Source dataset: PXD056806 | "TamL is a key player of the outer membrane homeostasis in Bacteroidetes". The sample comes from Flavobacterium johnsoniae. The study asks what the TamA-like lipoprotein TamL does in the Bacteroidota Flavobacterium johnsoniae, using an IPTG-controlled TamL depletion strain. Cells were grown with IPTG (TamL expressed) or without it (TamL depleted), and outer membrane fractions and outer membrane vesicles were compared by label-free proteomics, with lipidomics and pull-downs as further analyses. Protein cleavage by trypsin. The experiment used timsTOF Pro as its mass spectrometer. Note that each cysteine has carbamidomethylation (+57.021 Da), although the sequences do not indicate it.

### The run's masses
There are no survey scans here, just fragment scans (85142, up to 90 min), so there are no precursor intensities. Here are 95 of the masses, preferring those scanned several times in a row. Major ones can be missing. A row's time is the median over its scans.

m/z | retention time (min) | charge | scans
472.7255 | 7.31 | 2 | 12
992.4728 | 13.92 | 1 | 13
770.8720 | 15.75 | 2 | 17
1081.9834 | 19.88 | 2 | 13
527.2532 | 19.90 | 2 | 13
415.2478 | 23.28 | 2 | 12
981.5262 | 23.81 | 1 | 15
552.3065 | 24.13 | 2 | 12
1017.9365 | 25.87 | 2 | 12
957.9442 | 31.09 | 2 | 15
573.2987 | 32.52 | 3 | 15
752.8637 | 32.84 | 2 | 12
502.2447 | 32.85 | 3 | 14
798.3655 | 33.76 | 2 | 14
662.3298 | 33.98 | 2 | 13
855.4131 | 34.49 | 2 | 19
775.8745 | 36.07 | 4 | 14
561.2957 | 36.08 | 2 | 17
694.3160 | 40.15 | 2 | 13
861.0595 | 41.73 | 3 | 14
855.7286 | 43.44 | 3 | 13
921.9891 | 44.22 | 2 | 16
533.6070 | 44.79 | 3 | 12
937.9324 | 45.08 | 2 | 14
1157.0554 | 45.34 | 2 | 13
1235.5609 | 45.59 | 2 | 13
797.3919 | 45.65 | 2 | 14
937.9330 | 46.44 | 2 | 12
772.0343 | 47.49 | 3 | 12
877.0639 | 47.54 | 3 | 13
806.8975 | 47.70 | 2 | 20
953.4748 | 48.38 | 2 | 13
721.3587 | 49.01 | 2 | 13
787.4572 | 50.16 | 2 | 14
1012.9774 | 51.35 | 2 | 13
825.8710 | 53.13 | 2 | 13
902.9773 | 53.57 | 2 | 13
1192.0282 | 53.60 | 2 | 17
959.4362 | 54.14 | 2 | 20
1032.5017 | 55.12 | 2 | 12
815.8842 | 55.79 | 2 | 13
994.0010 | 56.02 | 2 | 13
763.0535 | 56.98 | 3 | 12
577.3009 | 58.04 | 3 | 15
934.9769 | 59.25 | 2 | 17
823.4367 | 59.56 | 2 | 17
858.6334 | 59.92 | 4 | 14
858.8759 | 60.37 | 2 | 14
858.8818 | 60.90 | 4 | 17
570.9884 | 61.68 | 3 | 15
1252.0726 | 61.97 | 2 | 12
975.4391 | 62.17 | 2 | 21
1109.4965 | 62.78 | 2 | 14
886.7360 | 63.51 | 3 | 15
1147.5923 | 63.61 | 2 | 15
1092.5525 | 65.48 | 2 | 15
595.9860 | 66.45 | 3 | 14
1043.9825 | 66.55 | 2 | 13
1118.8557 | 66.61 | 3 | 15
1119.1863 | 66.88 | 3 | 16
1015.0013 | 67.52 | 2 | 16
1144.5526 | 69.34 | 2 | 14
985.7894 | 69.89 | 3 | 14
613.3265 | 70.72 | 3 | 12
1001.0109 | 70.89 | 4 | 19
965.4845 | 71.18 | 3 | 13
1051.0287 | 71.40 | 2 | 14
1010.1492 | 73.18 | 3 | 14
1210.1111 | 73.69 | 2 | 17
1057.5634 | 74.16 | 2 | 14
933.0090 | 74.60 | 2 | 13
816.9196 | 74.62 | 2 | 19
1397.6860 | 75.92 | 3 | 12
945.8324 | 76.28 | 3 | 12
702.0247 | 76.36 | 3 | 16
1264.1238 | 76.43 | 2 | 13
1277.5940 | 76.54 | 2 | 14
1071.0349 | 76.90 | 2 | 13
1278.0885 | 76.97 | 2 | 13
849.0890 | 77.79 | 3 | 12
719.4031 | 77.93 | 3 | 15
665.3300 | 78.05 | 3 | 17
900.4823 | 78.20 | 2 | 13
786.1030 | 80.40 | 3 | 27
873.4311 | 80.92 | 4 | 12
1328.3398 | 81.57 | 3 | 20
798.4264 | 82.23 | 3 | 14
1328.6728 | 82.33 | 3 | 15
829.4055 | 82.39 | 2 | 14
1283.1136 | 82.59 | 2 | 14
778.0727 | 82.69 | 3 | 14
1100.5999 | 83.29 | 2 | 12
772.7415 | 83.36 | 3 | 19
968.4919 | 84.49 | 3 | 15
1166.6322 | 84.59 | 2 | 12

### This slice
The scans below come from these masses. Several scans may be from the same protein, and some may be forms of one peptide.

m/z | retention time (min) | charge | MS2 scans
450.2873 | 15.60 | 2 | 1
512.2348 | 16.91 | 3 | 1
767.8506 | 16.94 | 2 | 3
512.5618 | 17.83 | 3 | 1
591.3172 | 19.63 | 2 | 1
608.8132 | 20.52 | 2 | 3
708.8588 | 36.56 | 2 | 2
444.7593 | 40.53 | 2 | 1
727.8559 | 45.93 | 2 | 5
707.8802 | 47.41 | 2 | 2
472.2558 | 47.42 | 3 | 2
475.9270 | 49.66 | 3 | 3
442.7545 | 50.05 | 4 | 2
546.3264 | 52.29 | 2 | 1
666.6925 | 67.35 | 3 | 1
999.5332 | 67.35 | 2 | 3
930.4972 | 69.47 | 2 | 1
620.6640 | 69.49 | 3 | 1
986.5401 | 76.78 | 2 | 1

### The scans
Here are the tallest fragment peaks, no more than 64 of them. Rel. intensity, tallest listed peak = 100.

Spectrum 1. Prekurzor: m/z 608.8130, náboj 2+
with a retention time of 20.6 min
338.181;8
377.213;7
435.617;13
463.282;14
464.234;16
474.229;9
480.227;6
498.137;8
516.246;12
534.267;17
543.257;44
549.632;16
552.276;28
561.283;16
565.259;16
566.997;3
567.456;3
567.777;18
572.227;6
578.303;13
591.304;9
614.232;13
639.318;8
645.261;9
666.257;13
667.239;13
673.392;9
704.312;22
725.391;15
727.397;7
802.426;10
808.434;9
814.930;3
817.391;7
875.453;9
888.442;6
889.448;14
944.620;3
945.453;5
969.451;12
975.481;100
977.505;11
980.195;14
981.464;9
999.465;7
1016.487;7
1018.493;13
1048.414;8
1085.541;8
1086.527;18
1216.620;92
Interpreted peaks: y4 at 463.282 | y5 at 578.303 | y6 at 725.391 | y7 at 888.442 | y8 at 975.481 | y9^2 at 552.276 | b5 at 639.318 | y5-NH3 at 561.283 | y9-H2O at 1085.541 | y9-NH3 at 1086.527 | y9-H2O^2 at 543.257 | b4-H2O at 474.229 | p at 1216.620
Ranking:
- IQSYFDSTKK - 99%

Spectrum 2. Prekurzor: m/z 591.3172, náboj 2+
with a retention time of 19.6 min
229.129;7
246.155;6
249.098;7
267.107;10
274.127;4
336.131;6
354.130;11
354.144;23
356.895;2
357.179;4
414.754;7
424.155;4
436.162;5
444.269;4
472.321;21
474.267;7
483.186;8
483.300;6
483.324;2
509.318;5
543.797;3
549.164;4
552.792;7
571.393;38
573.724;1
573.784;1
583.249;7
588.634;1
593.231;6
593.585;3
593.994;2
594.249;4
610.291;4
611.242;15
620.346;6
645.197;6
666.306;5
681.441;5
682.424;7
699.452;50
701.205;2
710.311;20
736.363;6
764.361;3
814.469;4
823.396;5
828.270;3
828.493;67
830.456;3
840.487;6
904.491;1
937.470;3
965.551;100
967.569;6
Interpreted peaks: y2 at 246.155 | y4 at 472.321 | y5 at 571.393 | y6 at 699.452 | y7 at 828.493 | y7^2 at 414.754 | y8 at 965.551 | b3 at 354.144 | b4 at 483.186 | b5 at 611.242 | b6 at 710.311 | b7 at 823.396 | y2-NH3 at 229.129 | y6-NH3 at 682.424 | b3-H2O at 336.131 | b5-H2O at 593.231 | a5 at 583.249 | int. EH-H2O at 249.098 | int. EH at 267.107 | int. EQV at 357.179
Ranking:
- SEHEQVILAR - 99%

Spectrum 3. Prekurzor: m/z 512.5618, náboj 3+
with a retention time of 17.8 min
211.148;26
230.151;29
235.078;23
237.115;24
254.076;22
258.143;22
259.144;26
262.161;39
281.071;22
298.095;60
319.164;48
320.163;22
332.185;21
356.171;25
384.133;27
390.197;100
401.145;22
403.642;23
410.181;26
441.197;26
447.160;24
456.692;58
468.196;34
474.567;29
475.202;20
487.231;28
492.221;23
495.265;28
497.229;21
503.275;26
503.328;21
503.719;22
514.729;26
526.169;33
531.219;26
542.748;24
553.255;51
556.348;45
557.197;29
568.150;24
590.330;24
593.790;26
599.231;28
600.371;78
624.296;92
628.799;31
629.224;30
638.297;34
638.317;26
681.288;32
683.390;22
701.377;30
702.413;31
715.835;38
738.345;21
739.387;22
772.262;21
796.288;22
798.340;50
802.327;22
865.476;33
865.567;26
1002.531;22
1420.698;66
Interpreted peaks: y3 at 319.164 | y4 at 390.197 | y5 at 553.255 | y6 at 624.296 | y7 at 738.345 | b4 at 468.196 | b5 at 599.231 | b7 at 798.340 | b8^2 at 456.692 | b9^2 at 492.221 | int. CHMQ at 557.197
Ranking:
- GICHMQANAYAN[Deamidated]GK - 95%

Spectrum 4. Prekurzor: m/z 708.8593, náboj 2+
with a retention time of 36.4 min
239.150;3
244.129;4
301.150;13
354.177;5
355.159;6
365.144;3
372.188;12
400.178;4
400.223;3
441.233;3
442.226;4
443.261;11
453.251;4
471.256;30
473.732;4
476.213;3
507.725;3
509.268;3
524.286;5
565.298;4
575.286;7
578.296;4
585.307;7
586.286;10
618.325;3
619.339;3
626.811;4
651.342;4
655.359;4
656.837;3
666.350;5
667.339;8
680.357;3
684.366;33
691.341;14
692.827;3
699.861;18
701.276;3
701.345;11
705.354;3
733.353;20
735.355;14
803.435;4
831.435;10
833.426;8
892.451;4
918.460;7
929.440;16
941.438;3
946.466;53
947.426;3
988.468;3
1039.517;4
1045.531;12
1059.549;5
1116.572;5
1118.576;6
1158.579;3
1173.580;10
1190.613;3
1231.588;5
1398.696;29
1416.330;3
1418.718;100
Interpreted peaks: nothing assigned
Ranking: none found

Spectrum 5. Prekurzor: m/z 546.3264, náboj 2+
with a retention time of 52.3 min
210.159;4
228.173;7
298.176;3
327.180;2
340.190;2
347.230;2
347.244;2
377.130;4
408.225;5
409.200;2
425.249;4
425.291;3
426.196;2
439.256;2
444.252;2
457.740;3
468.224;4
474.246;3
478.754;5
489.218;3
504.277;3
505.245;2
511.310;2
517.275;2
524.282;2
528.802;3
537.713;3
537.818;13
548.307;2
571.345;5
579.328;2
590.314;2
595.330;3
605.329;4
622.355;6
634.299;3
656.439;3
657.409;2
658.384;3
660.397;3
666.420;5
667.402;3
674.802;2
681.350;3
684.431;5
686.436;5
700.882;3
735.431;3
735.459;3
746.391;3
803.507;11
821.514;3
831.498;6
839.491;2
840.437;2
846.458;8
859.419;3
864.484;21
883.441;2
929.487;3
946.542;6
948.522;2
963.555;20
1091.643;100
Interpreted peaks: y3 at 408.225 | y5 at 622.355 | y7 at 864.484 | y8 at 963.555 | b2 at 228.173 | b5 at 571.345 | b6 at 684.431 | b7 at 831.498 | y4-NH3 at 504.277 | y5-NH3 at 605.329 | b2-H2O at 210.159 | b3-NH3 at 340.190 | b6-H2O at 666.420 | b6-NH3 at 667.402 | a6 at 656.439 | a7 at 803.507 | p-NH3^2 at 537.818 | p at 1091.643
Ranking:
- KVELTLFNK - 99%

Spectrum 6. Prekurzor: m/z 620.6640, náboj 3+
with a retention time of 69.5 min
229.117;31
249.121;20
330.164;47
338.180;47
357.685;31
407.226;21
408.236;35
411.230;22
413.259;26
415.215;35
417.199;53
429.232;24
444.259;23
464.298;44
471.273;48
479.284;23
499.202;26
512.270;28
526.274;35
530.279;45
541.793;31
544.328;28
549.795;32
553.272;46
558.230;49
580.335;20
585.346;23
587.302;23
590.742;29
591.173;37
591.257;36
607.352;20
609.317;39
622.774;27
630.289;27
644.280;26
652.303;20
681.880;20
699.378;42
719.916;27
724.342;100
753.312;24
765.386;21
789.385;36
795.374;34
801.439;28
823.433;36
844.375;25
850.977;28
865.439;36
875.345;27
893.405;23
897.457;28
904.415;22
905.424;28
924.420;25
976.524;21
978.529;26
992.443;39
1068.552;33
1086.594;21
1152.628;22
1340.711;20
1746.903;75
Interpreted peaks: y3 at 407.226 | y7 at 789.385 | y8 at 904.415 | y11^2 at 609.317 | y15^2 at 823.433 | y16 at 1746.903 | b3 at 330.164 | b5 at 530.279 | y4-H2O at 526.274 | y6-H2O^2 at 357.685 | y16-NH3^2 at 865.439 | b5-H2O at 512.270 | int. TDLS at 417.199 | int. DLSL at 429.232
Ranking:
- ITDLSLILSDGSTHPYK - 99%

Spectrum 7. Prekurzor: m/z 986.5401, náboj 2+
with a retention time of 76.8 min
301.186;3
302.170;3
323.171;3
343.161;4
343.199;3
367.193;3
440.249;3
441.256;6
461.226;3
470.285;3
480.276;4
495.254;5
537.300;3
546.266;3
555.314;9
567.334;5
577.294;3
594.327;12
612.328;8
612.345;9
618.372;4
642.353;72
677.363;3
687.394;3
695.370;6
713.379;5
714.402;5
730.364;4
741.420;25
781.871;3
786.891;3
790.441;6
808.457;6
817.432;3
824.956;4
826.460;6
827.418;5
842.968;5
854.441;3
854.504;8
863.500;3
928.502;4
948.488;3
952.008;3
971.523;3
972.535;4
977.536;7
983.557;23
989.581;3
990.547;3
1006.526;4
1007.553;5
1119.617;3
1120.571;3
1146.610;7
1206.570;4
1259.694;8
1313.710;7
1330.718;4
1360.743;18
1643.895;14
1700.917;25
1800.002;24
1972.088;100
Interpreted peaks: y6 at 642.353 | y7 at 741.420 | y8 at 854.504 | y9 at 983.557 | y10 at 1146.610 | y11 at 1259.694 | y12 at 1360.743 | y15 at 1643.895 | y16 at 1700.917 | y17 at 1800.002 | b7 at 612.328 | b8 at 713.379 | b9 at 826.460 | b13 at 1330.718 | b6-H2O at 495.254 | b7-H2O at 594.327 | b8-H2O at 695.370 | b9-H2O at 808.457 | b10-H2O at 971.523 | p-H2O^2 at 977.536
Ranking:
- ATVGPSVTLYEIVPEAGIR - 99%

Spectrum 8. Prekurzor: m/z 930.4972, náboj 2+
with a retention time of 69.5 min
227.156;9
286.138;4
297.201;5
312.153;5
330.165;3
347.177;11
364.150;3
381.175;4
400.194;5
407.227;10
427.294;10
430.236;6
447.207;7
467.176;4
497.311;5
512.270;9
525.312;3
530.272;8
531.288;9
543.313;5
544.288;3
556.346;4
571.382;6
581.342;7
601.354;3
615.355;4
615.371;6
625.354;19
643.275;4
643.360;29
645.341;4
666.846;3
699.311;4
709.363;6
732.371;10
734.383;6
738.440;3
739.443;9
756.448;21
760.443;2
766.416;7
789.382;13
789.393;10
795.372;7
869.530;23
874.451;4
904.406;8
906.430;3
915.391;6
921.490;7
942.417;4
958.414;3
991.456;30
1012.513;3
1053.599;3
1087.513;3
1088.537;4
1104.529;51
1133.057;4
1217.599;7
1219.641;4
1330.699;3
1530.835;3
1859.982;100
Same neutral mass as scan 6, in a different charge state and at about the same time. The peaks in common include that scan's b3, b5, y3, y7 and y8.
Interpreted peaks: y3 at 407.227 | y4 at 544.288 | y5 at 645.341 | y6 at 732.371 | y7 at 789.393 | y8 at 904.406 | y9 at 991.456 | y10 at 1104.529 | y11 at 1217.599 | y12 at 1330.699 | y13^2 at 709.363 | y14 at 1530.835 | b3 at 330.165 | b5 at 530.272 | b6 at 643.360 | b7 at 756.448 | b8 at 869.530 | y10-NH3 at 1087.513 | b3-H2O at 312.153 | b5-H2O at 512.270 | b6-H2O at 625.354 | b7-H2O at 738.440 | b10-H2O at 1053.599 | a6 at 615.371 | p-H2O^2 at 921.490 | p at 1859.982
Ranking:
- ITDLSLILSDGSTHPYK - 99%

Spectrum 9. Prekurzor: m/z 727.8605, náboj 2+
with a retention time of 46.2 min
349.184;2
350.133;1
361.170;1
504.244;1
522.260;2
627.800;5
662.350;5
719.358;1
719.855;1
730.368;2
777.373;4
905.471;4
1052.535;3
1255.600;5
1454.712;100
Interpreted peaks: y3 at 349.184 | y6 at 662.350 | y7 at 777.373 | y8 at 905.471 | y9 at 1052.535 | y11^2 at 627.800 | p-NH3^2 at 719.358 | p at 1454.712 | p-NH3^2+i at 719.855
Ranking:
- SLSDFKDEIASSR - 99%

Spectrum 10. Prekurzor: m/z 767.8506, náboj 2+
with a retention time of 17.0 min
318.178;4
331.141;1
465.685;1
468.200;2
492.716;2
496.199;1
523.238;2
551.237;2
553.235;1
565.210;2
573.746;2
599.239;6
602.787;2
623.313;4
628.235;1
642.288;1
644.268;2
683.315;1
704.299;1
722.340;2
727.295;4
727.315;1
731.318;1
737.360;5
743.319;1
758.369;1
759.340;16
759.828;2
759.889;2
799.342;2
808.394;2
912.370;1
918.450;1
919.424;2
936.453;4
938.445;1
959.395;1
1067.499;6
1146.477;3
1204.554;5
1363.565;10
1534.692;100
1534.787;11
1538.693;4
Against scan 3, the neutral mass is about 0.98 Da lighter. The peaks in common include that scan's b4 and b5. Shifted by that mass: that scan's y3 to 318.178, y6 to 623.313, y7 to 737.360.
Interpreted peaks: y3 at 318.178 | y6 at 623.313 | y7 at 737.360 | y8 at 808.394 | y9 at 936.453 | y10 at 1067.499 | y11 at 1204.554 | y11^2 at 602.787 | b3 at 331.141 | b4 at 468.200 | b5 at 599.239 | b6 at 727.295 | b8 at 912.370 | b10 at 1146.477 | b10^2 at 573.746 | y9-NH3 at 919.424 | p-NH3^2 at 759.340 | p at 1534.692
Ranking:
- GICHMQANAYANGK - 99%

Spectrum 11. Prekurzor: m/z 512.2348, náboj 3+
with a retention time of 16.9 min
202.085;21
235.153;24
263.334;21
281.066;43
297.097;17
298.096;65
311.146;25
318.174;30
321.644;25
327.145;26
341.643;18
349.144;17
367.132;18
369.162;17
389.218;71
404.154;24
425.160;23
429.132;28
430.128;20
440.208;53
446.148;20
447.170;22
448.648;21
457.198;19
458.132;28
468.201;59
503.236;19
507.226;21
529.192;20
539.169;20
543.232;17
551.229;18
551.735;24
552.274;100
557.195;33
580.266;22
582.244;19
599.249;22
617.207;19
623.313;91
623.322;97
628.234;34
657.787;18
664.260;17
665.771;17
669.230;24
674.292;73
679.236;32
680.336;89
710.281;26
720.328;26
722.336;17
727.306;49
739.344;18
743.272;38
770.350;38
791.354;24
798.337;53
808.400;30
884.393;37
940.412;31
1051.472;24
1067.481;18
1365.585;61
Same neutral mass as scan 10, in a different charge state and at about the same time. Recurring here: scan 10's b4, b5, b6, y3, y6, y8 and y10.
Interpreted peaks: y3 at 318.174 | y4 at 389.218 | y5 at 552.274 | y6 at 623.313 | y8 at 808.400 | y10 at 1067.481 | y13^2 at 739.344 | b4 at 468.201 | b5 at 599.249 | b6 at 727.306 | b7 at 798.337 | y7-NH3 at 720.328 | y8-NH3 at 791.354 | y12-NH3^2 at 674.292 | b6-NH3 at 710.281 | a4 at 440.208 | int. CHMQ at 557.195
Ranking:
- GICHMQANAYANGK - 99%

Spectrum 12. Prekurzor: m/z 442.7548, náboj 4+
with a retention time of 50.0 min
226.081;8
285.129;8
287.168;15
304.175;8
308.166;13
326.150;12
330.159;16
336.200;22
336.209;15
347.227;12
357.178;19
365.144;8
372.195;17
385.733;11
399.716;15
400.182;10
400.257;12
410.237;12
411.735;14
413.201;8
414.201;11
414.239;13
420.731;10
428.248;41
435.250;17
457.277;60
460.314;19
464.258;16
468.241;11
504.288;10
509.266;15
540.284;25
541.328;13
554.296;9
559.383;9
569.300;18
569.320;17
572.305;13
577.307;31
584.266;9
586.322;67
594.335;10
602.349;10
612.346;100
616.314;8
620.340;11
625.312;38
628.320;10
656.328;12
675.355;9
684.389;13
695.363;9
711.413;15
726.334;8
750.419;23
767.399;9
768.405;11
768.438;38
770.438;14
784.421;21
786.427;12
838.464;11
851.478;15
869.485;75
Interpreted peaks: y6 at 612.346 | y7 at 711.413 | y8 at 768.438 | y9 at 869.485 | y9^2 at 435.250 | b4 at 457.277 | b5 at 586.322 | b7 at 786.427 | y3-H2O at 287.168 | y6-H2O at 594.335 | y8-H2O at 750.419 | y9-H2O at 851.478 | b5-NH3 at 569.300 | int. NEI at 357.178
Ranking:
- TIKNEISLTGVGLHTGK - 90%

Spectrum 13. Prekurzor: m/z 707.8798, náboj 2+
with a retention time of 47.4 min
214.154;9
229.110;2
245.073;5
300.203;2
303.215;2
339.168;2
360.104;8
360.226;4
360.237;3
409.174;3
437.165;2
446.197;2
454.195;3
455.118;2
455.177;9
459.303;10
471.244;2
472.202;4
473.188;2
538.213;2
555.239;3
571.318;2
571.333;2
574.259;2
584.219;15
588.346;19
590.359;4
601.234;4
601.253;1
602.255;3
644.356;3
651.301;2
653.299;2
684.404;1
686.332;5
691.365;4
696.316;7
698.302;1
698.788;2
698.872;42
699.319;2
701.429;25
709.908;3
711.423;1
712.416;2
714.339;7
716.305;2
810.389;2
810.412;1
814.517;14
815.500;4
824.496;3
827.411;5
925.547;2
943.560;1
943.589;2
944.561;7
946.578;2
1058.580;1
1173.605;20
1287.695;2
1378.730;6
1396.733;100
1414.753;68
Interpreted peaks: y2 at 303.215 | y3 at 360.237 | y4 at 459.303 | y5 at 588.346 | y6 at 701.429 | y7 at 814.517 | y8 at 943.560 | y9 at 1058.580 | y10 at 1173.605 | b4 at 472.202 | b5 at 601.253 | b6 at 714.339 | b7 at 827.411 | y5-NH3 at 571.318 | y6-NH3 at 684.404 | y8-H2O at 925.547 | b3-H2O at 339.168 | b4-H2O at 454.195 | b4-NH3 at 455.177 | b5-NH3 at 584.219 | b6-H2O at 696.316 | b7-NH3 at 810.389 | a2 at 214.154 | a6 at 686.332 | p-H2O^2 at 698.872 | p at 1414.753 | int. DDE at 360.104 | int. DEII at 471.244 | int. IDDE at 473.188
Ranking:
- QIDDEIIEVGKR - 99%

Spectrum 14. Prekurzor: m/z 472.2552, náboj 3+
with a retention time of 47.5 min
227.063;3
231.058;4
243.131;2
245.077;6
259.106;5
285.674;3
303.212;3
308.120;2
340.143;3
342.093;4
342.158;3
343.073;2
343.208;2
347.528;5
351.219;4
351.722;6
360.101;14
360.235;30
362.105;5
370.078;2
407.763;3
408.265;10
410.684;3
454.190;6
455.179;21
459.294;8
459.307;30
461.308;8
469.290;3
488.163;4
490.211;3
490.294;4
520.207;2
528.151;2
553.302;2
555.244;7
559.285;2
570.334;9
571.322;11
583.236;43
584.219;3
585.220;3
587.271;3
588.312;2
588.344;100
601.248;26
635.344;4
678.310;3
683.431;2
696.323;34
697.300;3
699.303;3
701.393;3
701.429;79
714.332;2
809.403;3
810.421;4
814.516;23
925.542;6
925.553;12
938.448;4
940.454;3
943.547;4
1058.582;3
Same neutral mass as scan 13, at another charge and at about the same time. The peaks in common include that scan's y2, y3, y4, y5, y6, y7, y8 and y9.
Interpreted peaks: y2 at 303.212 | y3 at 360.235 | y4 at 459.307 | y5 at 588.344 | y6 at 701.429 | y6^2 at 351.219 | y7 at 814.516 | y7^2 at 407.763 | y8 at 943.547 | y9 at 1058.582 | b5 at 601.248 | b6 at 714.332 | y3-NH3 at 343.208 | y5-H2O at 570.334 | y5-NH3 at 571.322 | y5-H2O^2 at 285.674 | y6-H2O at 683.431 | y8-H2O at 925.542 | y11-NH3^2 at 635.344 | b4-H2O at 454.190 | b4-NH3 at 455.179 | b5-H2O at 583.236 | b5-NH3 at 584.219 | b6-H2O at 696.323 | b6-NH3 at 697.300 | b7-H2O at 809.403 | b8-H2O at 938.448 | int. DE at 245.077 | int. DDE-H2O at 342.093 | int. DDE at 360.101
Ranking:
- QIDDEIIEVGKR - 99%

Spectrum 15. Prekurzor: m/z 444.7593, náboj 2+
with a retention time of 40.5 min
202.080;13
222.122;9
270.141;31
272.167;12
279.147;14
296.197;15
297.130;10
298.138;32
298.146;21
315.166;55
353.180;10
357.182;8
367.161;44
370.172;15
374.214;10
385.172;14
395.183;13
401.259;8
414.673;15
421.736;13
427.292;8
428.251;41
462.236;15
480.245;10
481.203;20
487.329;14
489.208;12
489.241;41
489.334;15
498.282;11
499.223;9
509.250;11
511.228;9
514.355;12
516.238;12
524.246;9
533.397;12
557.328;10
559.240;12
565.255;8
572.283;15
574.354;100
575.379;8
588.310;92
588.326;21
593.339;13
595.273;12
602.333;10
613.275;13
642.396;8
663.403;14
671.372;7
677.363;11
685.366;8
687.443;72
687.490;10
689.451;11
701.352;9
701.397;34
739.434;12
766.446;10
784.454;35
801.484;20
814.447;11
Interpreted peaks: y4 at 487.329 | y5 at 574.354 | y6 at 687.443 | y7 at 801.484 | b2 at 202.080 | b3 at 315.166 | b5 at 516.238 | y5-NH3 at 557.328 | y7-NH3 at 784.454 | b3-NH3 at 298.138 | b4-NH3 at 385.172 | b5-NH3 at 499.223 | int. ISNL at 428.251
Ranking:
- SNISNLIK - 99%

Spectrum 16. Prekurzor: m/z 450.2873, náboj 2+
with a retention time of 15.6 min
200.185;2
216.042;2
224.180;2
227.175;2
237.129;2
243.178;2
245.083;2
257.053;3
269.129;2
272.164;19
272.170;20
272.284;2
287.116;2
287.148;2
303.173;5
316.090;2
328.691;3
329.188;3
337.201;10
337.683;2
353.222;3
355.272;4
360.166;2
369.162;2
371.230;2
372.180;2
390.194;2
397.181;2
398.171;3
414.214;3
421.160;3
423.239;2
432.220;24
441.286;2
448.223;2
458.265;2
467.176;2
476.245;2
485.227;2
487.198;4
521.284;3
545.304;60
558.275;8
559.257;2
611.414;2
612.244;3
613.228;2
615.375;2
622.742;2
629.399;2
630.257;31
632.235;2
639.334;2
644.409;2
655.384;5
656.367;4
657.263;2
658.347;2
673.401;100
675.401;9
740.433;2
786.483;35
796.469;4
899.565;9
Interpreted peaks: y2 at 303.173 | y3 at 432.220 | y4 at 545.304 | y5 at 673.401 | y5^2 at 337.201 | y6 at 786.483 | b2 at 227.175 | b3 at 355.272 | y3-H2O at 414.214 | y5-H2O at 655.384 | y5-NH3 at 656.367 | y5-NH3^2 at 328.691 | p-H2O^2 at 441.286 | p at 899.565 | int. KIE at 371.230
Ranking:
- IIKIEQR - 99%

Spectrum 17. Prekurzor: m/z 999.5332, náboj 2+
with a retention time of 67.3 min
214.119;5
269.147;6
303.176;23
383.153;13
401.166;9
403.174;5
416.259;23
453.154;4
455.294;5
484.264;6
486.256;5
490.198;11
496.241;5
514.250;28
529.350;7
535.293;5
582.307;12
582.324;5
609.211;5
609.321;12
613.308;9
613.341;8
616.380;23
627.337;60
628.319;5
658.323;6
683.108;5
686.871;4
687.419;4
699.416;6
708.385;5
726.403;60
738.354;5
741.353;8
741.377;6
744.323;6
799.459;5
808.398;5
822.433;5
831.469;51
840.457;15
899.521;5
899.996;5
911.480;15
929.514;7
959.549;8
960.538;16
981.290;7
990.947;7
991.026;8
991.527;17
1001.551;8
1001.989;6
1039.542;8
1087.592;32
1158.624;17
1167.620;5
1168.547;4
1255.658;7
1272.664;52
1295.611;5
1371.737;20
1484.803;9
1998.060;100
Interpreted peaks: y2 at 303.176 | y3 at 416.259 | y4 at 529.350 | y5 at 616.380 | y6 at 687.419 | y8 at 831.469 | y10 at 1087.592 | y11 at 1158.624 | y12 at 1272.664 | y13 at 1371.737 | y14 at 1484.803 | y15^2 at 799.459 | b4 at 401.166 | b5 at 514.250 | b6 at 627.337 | b7 at 726.403 | b8 at 840.457 | b9 at 911.480 | b10 at 1039.542 | b11 at 1167.620 | y10-H2O^2 at 535.293 | y12-NH3 at 1255.658 | y12-NH3^2 at 628.319 | b4-H2O at 383.153 | b5-H2O at 496.241 | b6-H2O at 609.321 | b7-H2O at 708.385 | b8-H2O at 822.433 | a5 at 486.256 | p-NH3^2 at 991.026 | p at 1998.060 | int. VN at 214.119 | p-NH3^2+i at 991.527
Ranking:
- EAAEIIVNAQQGSASLLQR - 99%

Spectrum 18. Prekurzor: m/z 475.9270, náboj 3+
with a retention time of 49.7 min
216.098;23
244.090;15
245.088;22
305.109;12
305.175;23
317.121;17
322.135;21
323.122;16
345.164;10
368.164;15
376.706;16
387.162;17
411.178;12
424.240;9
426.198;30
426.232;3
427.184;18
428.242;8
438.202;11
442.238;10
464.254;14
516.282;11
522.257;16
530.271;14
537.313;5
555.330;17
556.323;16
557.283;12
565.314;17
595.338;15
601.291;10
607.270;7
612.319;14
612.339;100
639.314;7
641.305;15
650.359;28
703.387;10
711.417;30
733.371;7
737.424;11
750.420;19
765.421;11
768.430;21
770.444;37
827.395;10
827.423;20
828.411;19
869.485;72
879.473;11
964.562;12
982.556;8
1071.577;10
Relative to scan 12, this peptide measures about 342.23 Da lighter. The peaks in common include that scan's y6, y7, y8 and y9. Shifted by that mass: that scan's b5 to 244.090 (b2 here).
Interpreted peaks: y3 at 305.175 | y4 at 442.238 | y5 at 555.330 | y6 at 612.339 | y7 at 711.417 | y8 at 768.430 | y9 at 869.485 | y10 at 982.556 | b2 at 244.090 | b5 at 557.283 | y5-H2O at 537.313 | y8-H2O at 750.420 | y9-H2O^2 at 426.232 | y10-H2O at 964.562 | b4-H2O at 426.198 | b4-NH3 at 427.184 | b6-NH3 at 641.305 | a2 at 216.098
Ranking:
- NEISLTGVGLHTGK - 99%

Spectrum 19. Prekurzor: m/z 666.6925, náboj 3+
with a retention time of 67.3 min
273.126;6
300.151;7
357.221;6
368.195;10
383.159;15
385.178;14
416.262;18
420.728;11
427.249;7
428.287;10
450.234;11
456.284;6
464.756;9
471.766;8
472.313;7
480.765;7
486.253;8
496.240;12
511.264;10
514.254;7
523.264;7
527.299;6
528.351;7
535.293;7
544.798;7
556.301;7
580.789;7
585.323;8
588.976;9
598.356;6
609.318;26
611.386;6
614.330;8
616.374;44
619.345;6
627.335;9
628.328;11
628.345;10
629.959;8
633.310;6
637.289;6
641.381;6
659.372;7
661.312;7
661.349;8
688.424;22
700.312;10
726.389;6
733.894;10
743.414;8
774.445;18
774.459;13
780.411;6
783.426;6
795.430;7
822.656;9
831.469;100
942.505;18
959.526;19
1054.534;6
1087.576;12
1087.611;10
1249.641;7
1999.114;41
Same neutral mass as scan 17, at another charge and at about the same time. The peaks in common include scan 17's b5, b6, y3, y5, y8 and y10.
Interpreted peaks: y3 at 416.262 | y5 at 616.374 | y7 at 774.445 | y8 at 831.469 | y9 at 959.526 | y10 at 1087.576 | b5 at 514.254 | b6 at 627.335 | y5-H2O at 598.356 | y9-NH3 at 942.505 | y10-H2O^2 at 535.293 | y12-NH3^2 at 628.328 | y14-H2O^2 at 733.894 | b4-H2O at 383.159 | b5-H2O at 496.240 | b6-H2O at 609.318 | a5 at 486.253
Ranking:
- EAAEIIVNAQQGSASLLQR - 99%

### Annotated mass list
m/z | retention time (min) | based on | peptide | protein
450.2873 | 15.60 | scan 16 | IIKIEQR | fabZ
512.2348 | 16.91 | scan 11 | GICHMQANAYANGK | fabZ
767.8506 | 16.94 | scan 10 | GICHMQANAYANGK | fabZ
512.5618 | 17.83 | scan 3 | GICHMQANAYAN[Deamidated]GK | fabZ
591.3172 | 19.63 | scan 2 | SEHEQVILAR | rny
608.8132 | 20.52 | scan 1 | IQSYFDSTKK | DNA segregation ATPase FtsK/SpoIIIE, S-DNA-T family (A0A1M5Q2U8)
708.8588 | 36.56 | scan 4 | unknown | -
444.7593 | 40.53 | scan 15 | SNISNLIK | rny
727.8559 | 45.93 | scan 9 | SLSDFKDEIASSR | fabZ
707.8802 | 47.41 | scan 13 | QIDDEIIEVGKR | rny
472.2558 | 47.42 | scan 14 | QIDDEIIEVGKR | rny
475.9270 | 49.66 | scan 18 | NEISLTGVGLHTGK | fabZ
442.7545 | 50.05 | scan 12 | TIKNEISLTGVGLHTGK | fabZ
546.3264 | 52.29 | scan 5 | KVELTLFNK | DNA segregation ATPase FtsK/SpoIIIE, S-DNA-T family (A0A1M5Q2U8)
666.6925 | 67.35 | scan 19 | EAAEIIVNAQQGSASLLQR | DNA segregation ATPase FtsK/SpoIIIE, S-DNA-T family (A0A1M5Q2U8)
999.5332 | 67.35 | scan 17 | EAAEIIVNAQQGSASLLQR | DNA segregation ATPase FtsK/SpoIIIE, S-DNA-T family (A0A1M5Q2U8)
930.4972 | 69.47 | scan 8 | ITDLSLILSDGSTHPYK | Efflux transporter, RND family, MFP subunit (A5FLI1)
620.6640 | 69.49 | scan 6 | ITDLSLILSDGSTHPYK | Efflux transporter, RND family, MFP subunit (A5FLI1)
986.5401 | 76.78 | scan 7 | ATVGPSVTLYEIVPEAGIR | DNA segregation ATPase FtsK/SpoIIIE, S-DNA-T family (A0A1M5Q2U8)

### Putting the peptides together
- Scans 1, 5, 7, 17 and 19: 4 peptides of DNA segregation ATPase FtsK/SpoIIIE, S-DNA-T family (SAMN05444388_106152, A0A1M5Q2U8). These scans cover residues 193-202, 372-390, 514-522 and 748-766 of its 816 residues.
- Scans 2, 13, 14 and 15: 3 peptides of Ribonuclease Y (rny, A5FNQ7). These scans cover residues 26-33, 70-79 and 293-304 of its 519 residues.
- Scans 3, 9, 10, 11, 12, 16 and 18: 5 peptides of Multifunctional fusion protein (fabZ, A5FFU1). These scans cover residues 9-25, 179-191, 303-309 and 437-450 of its 465 residues.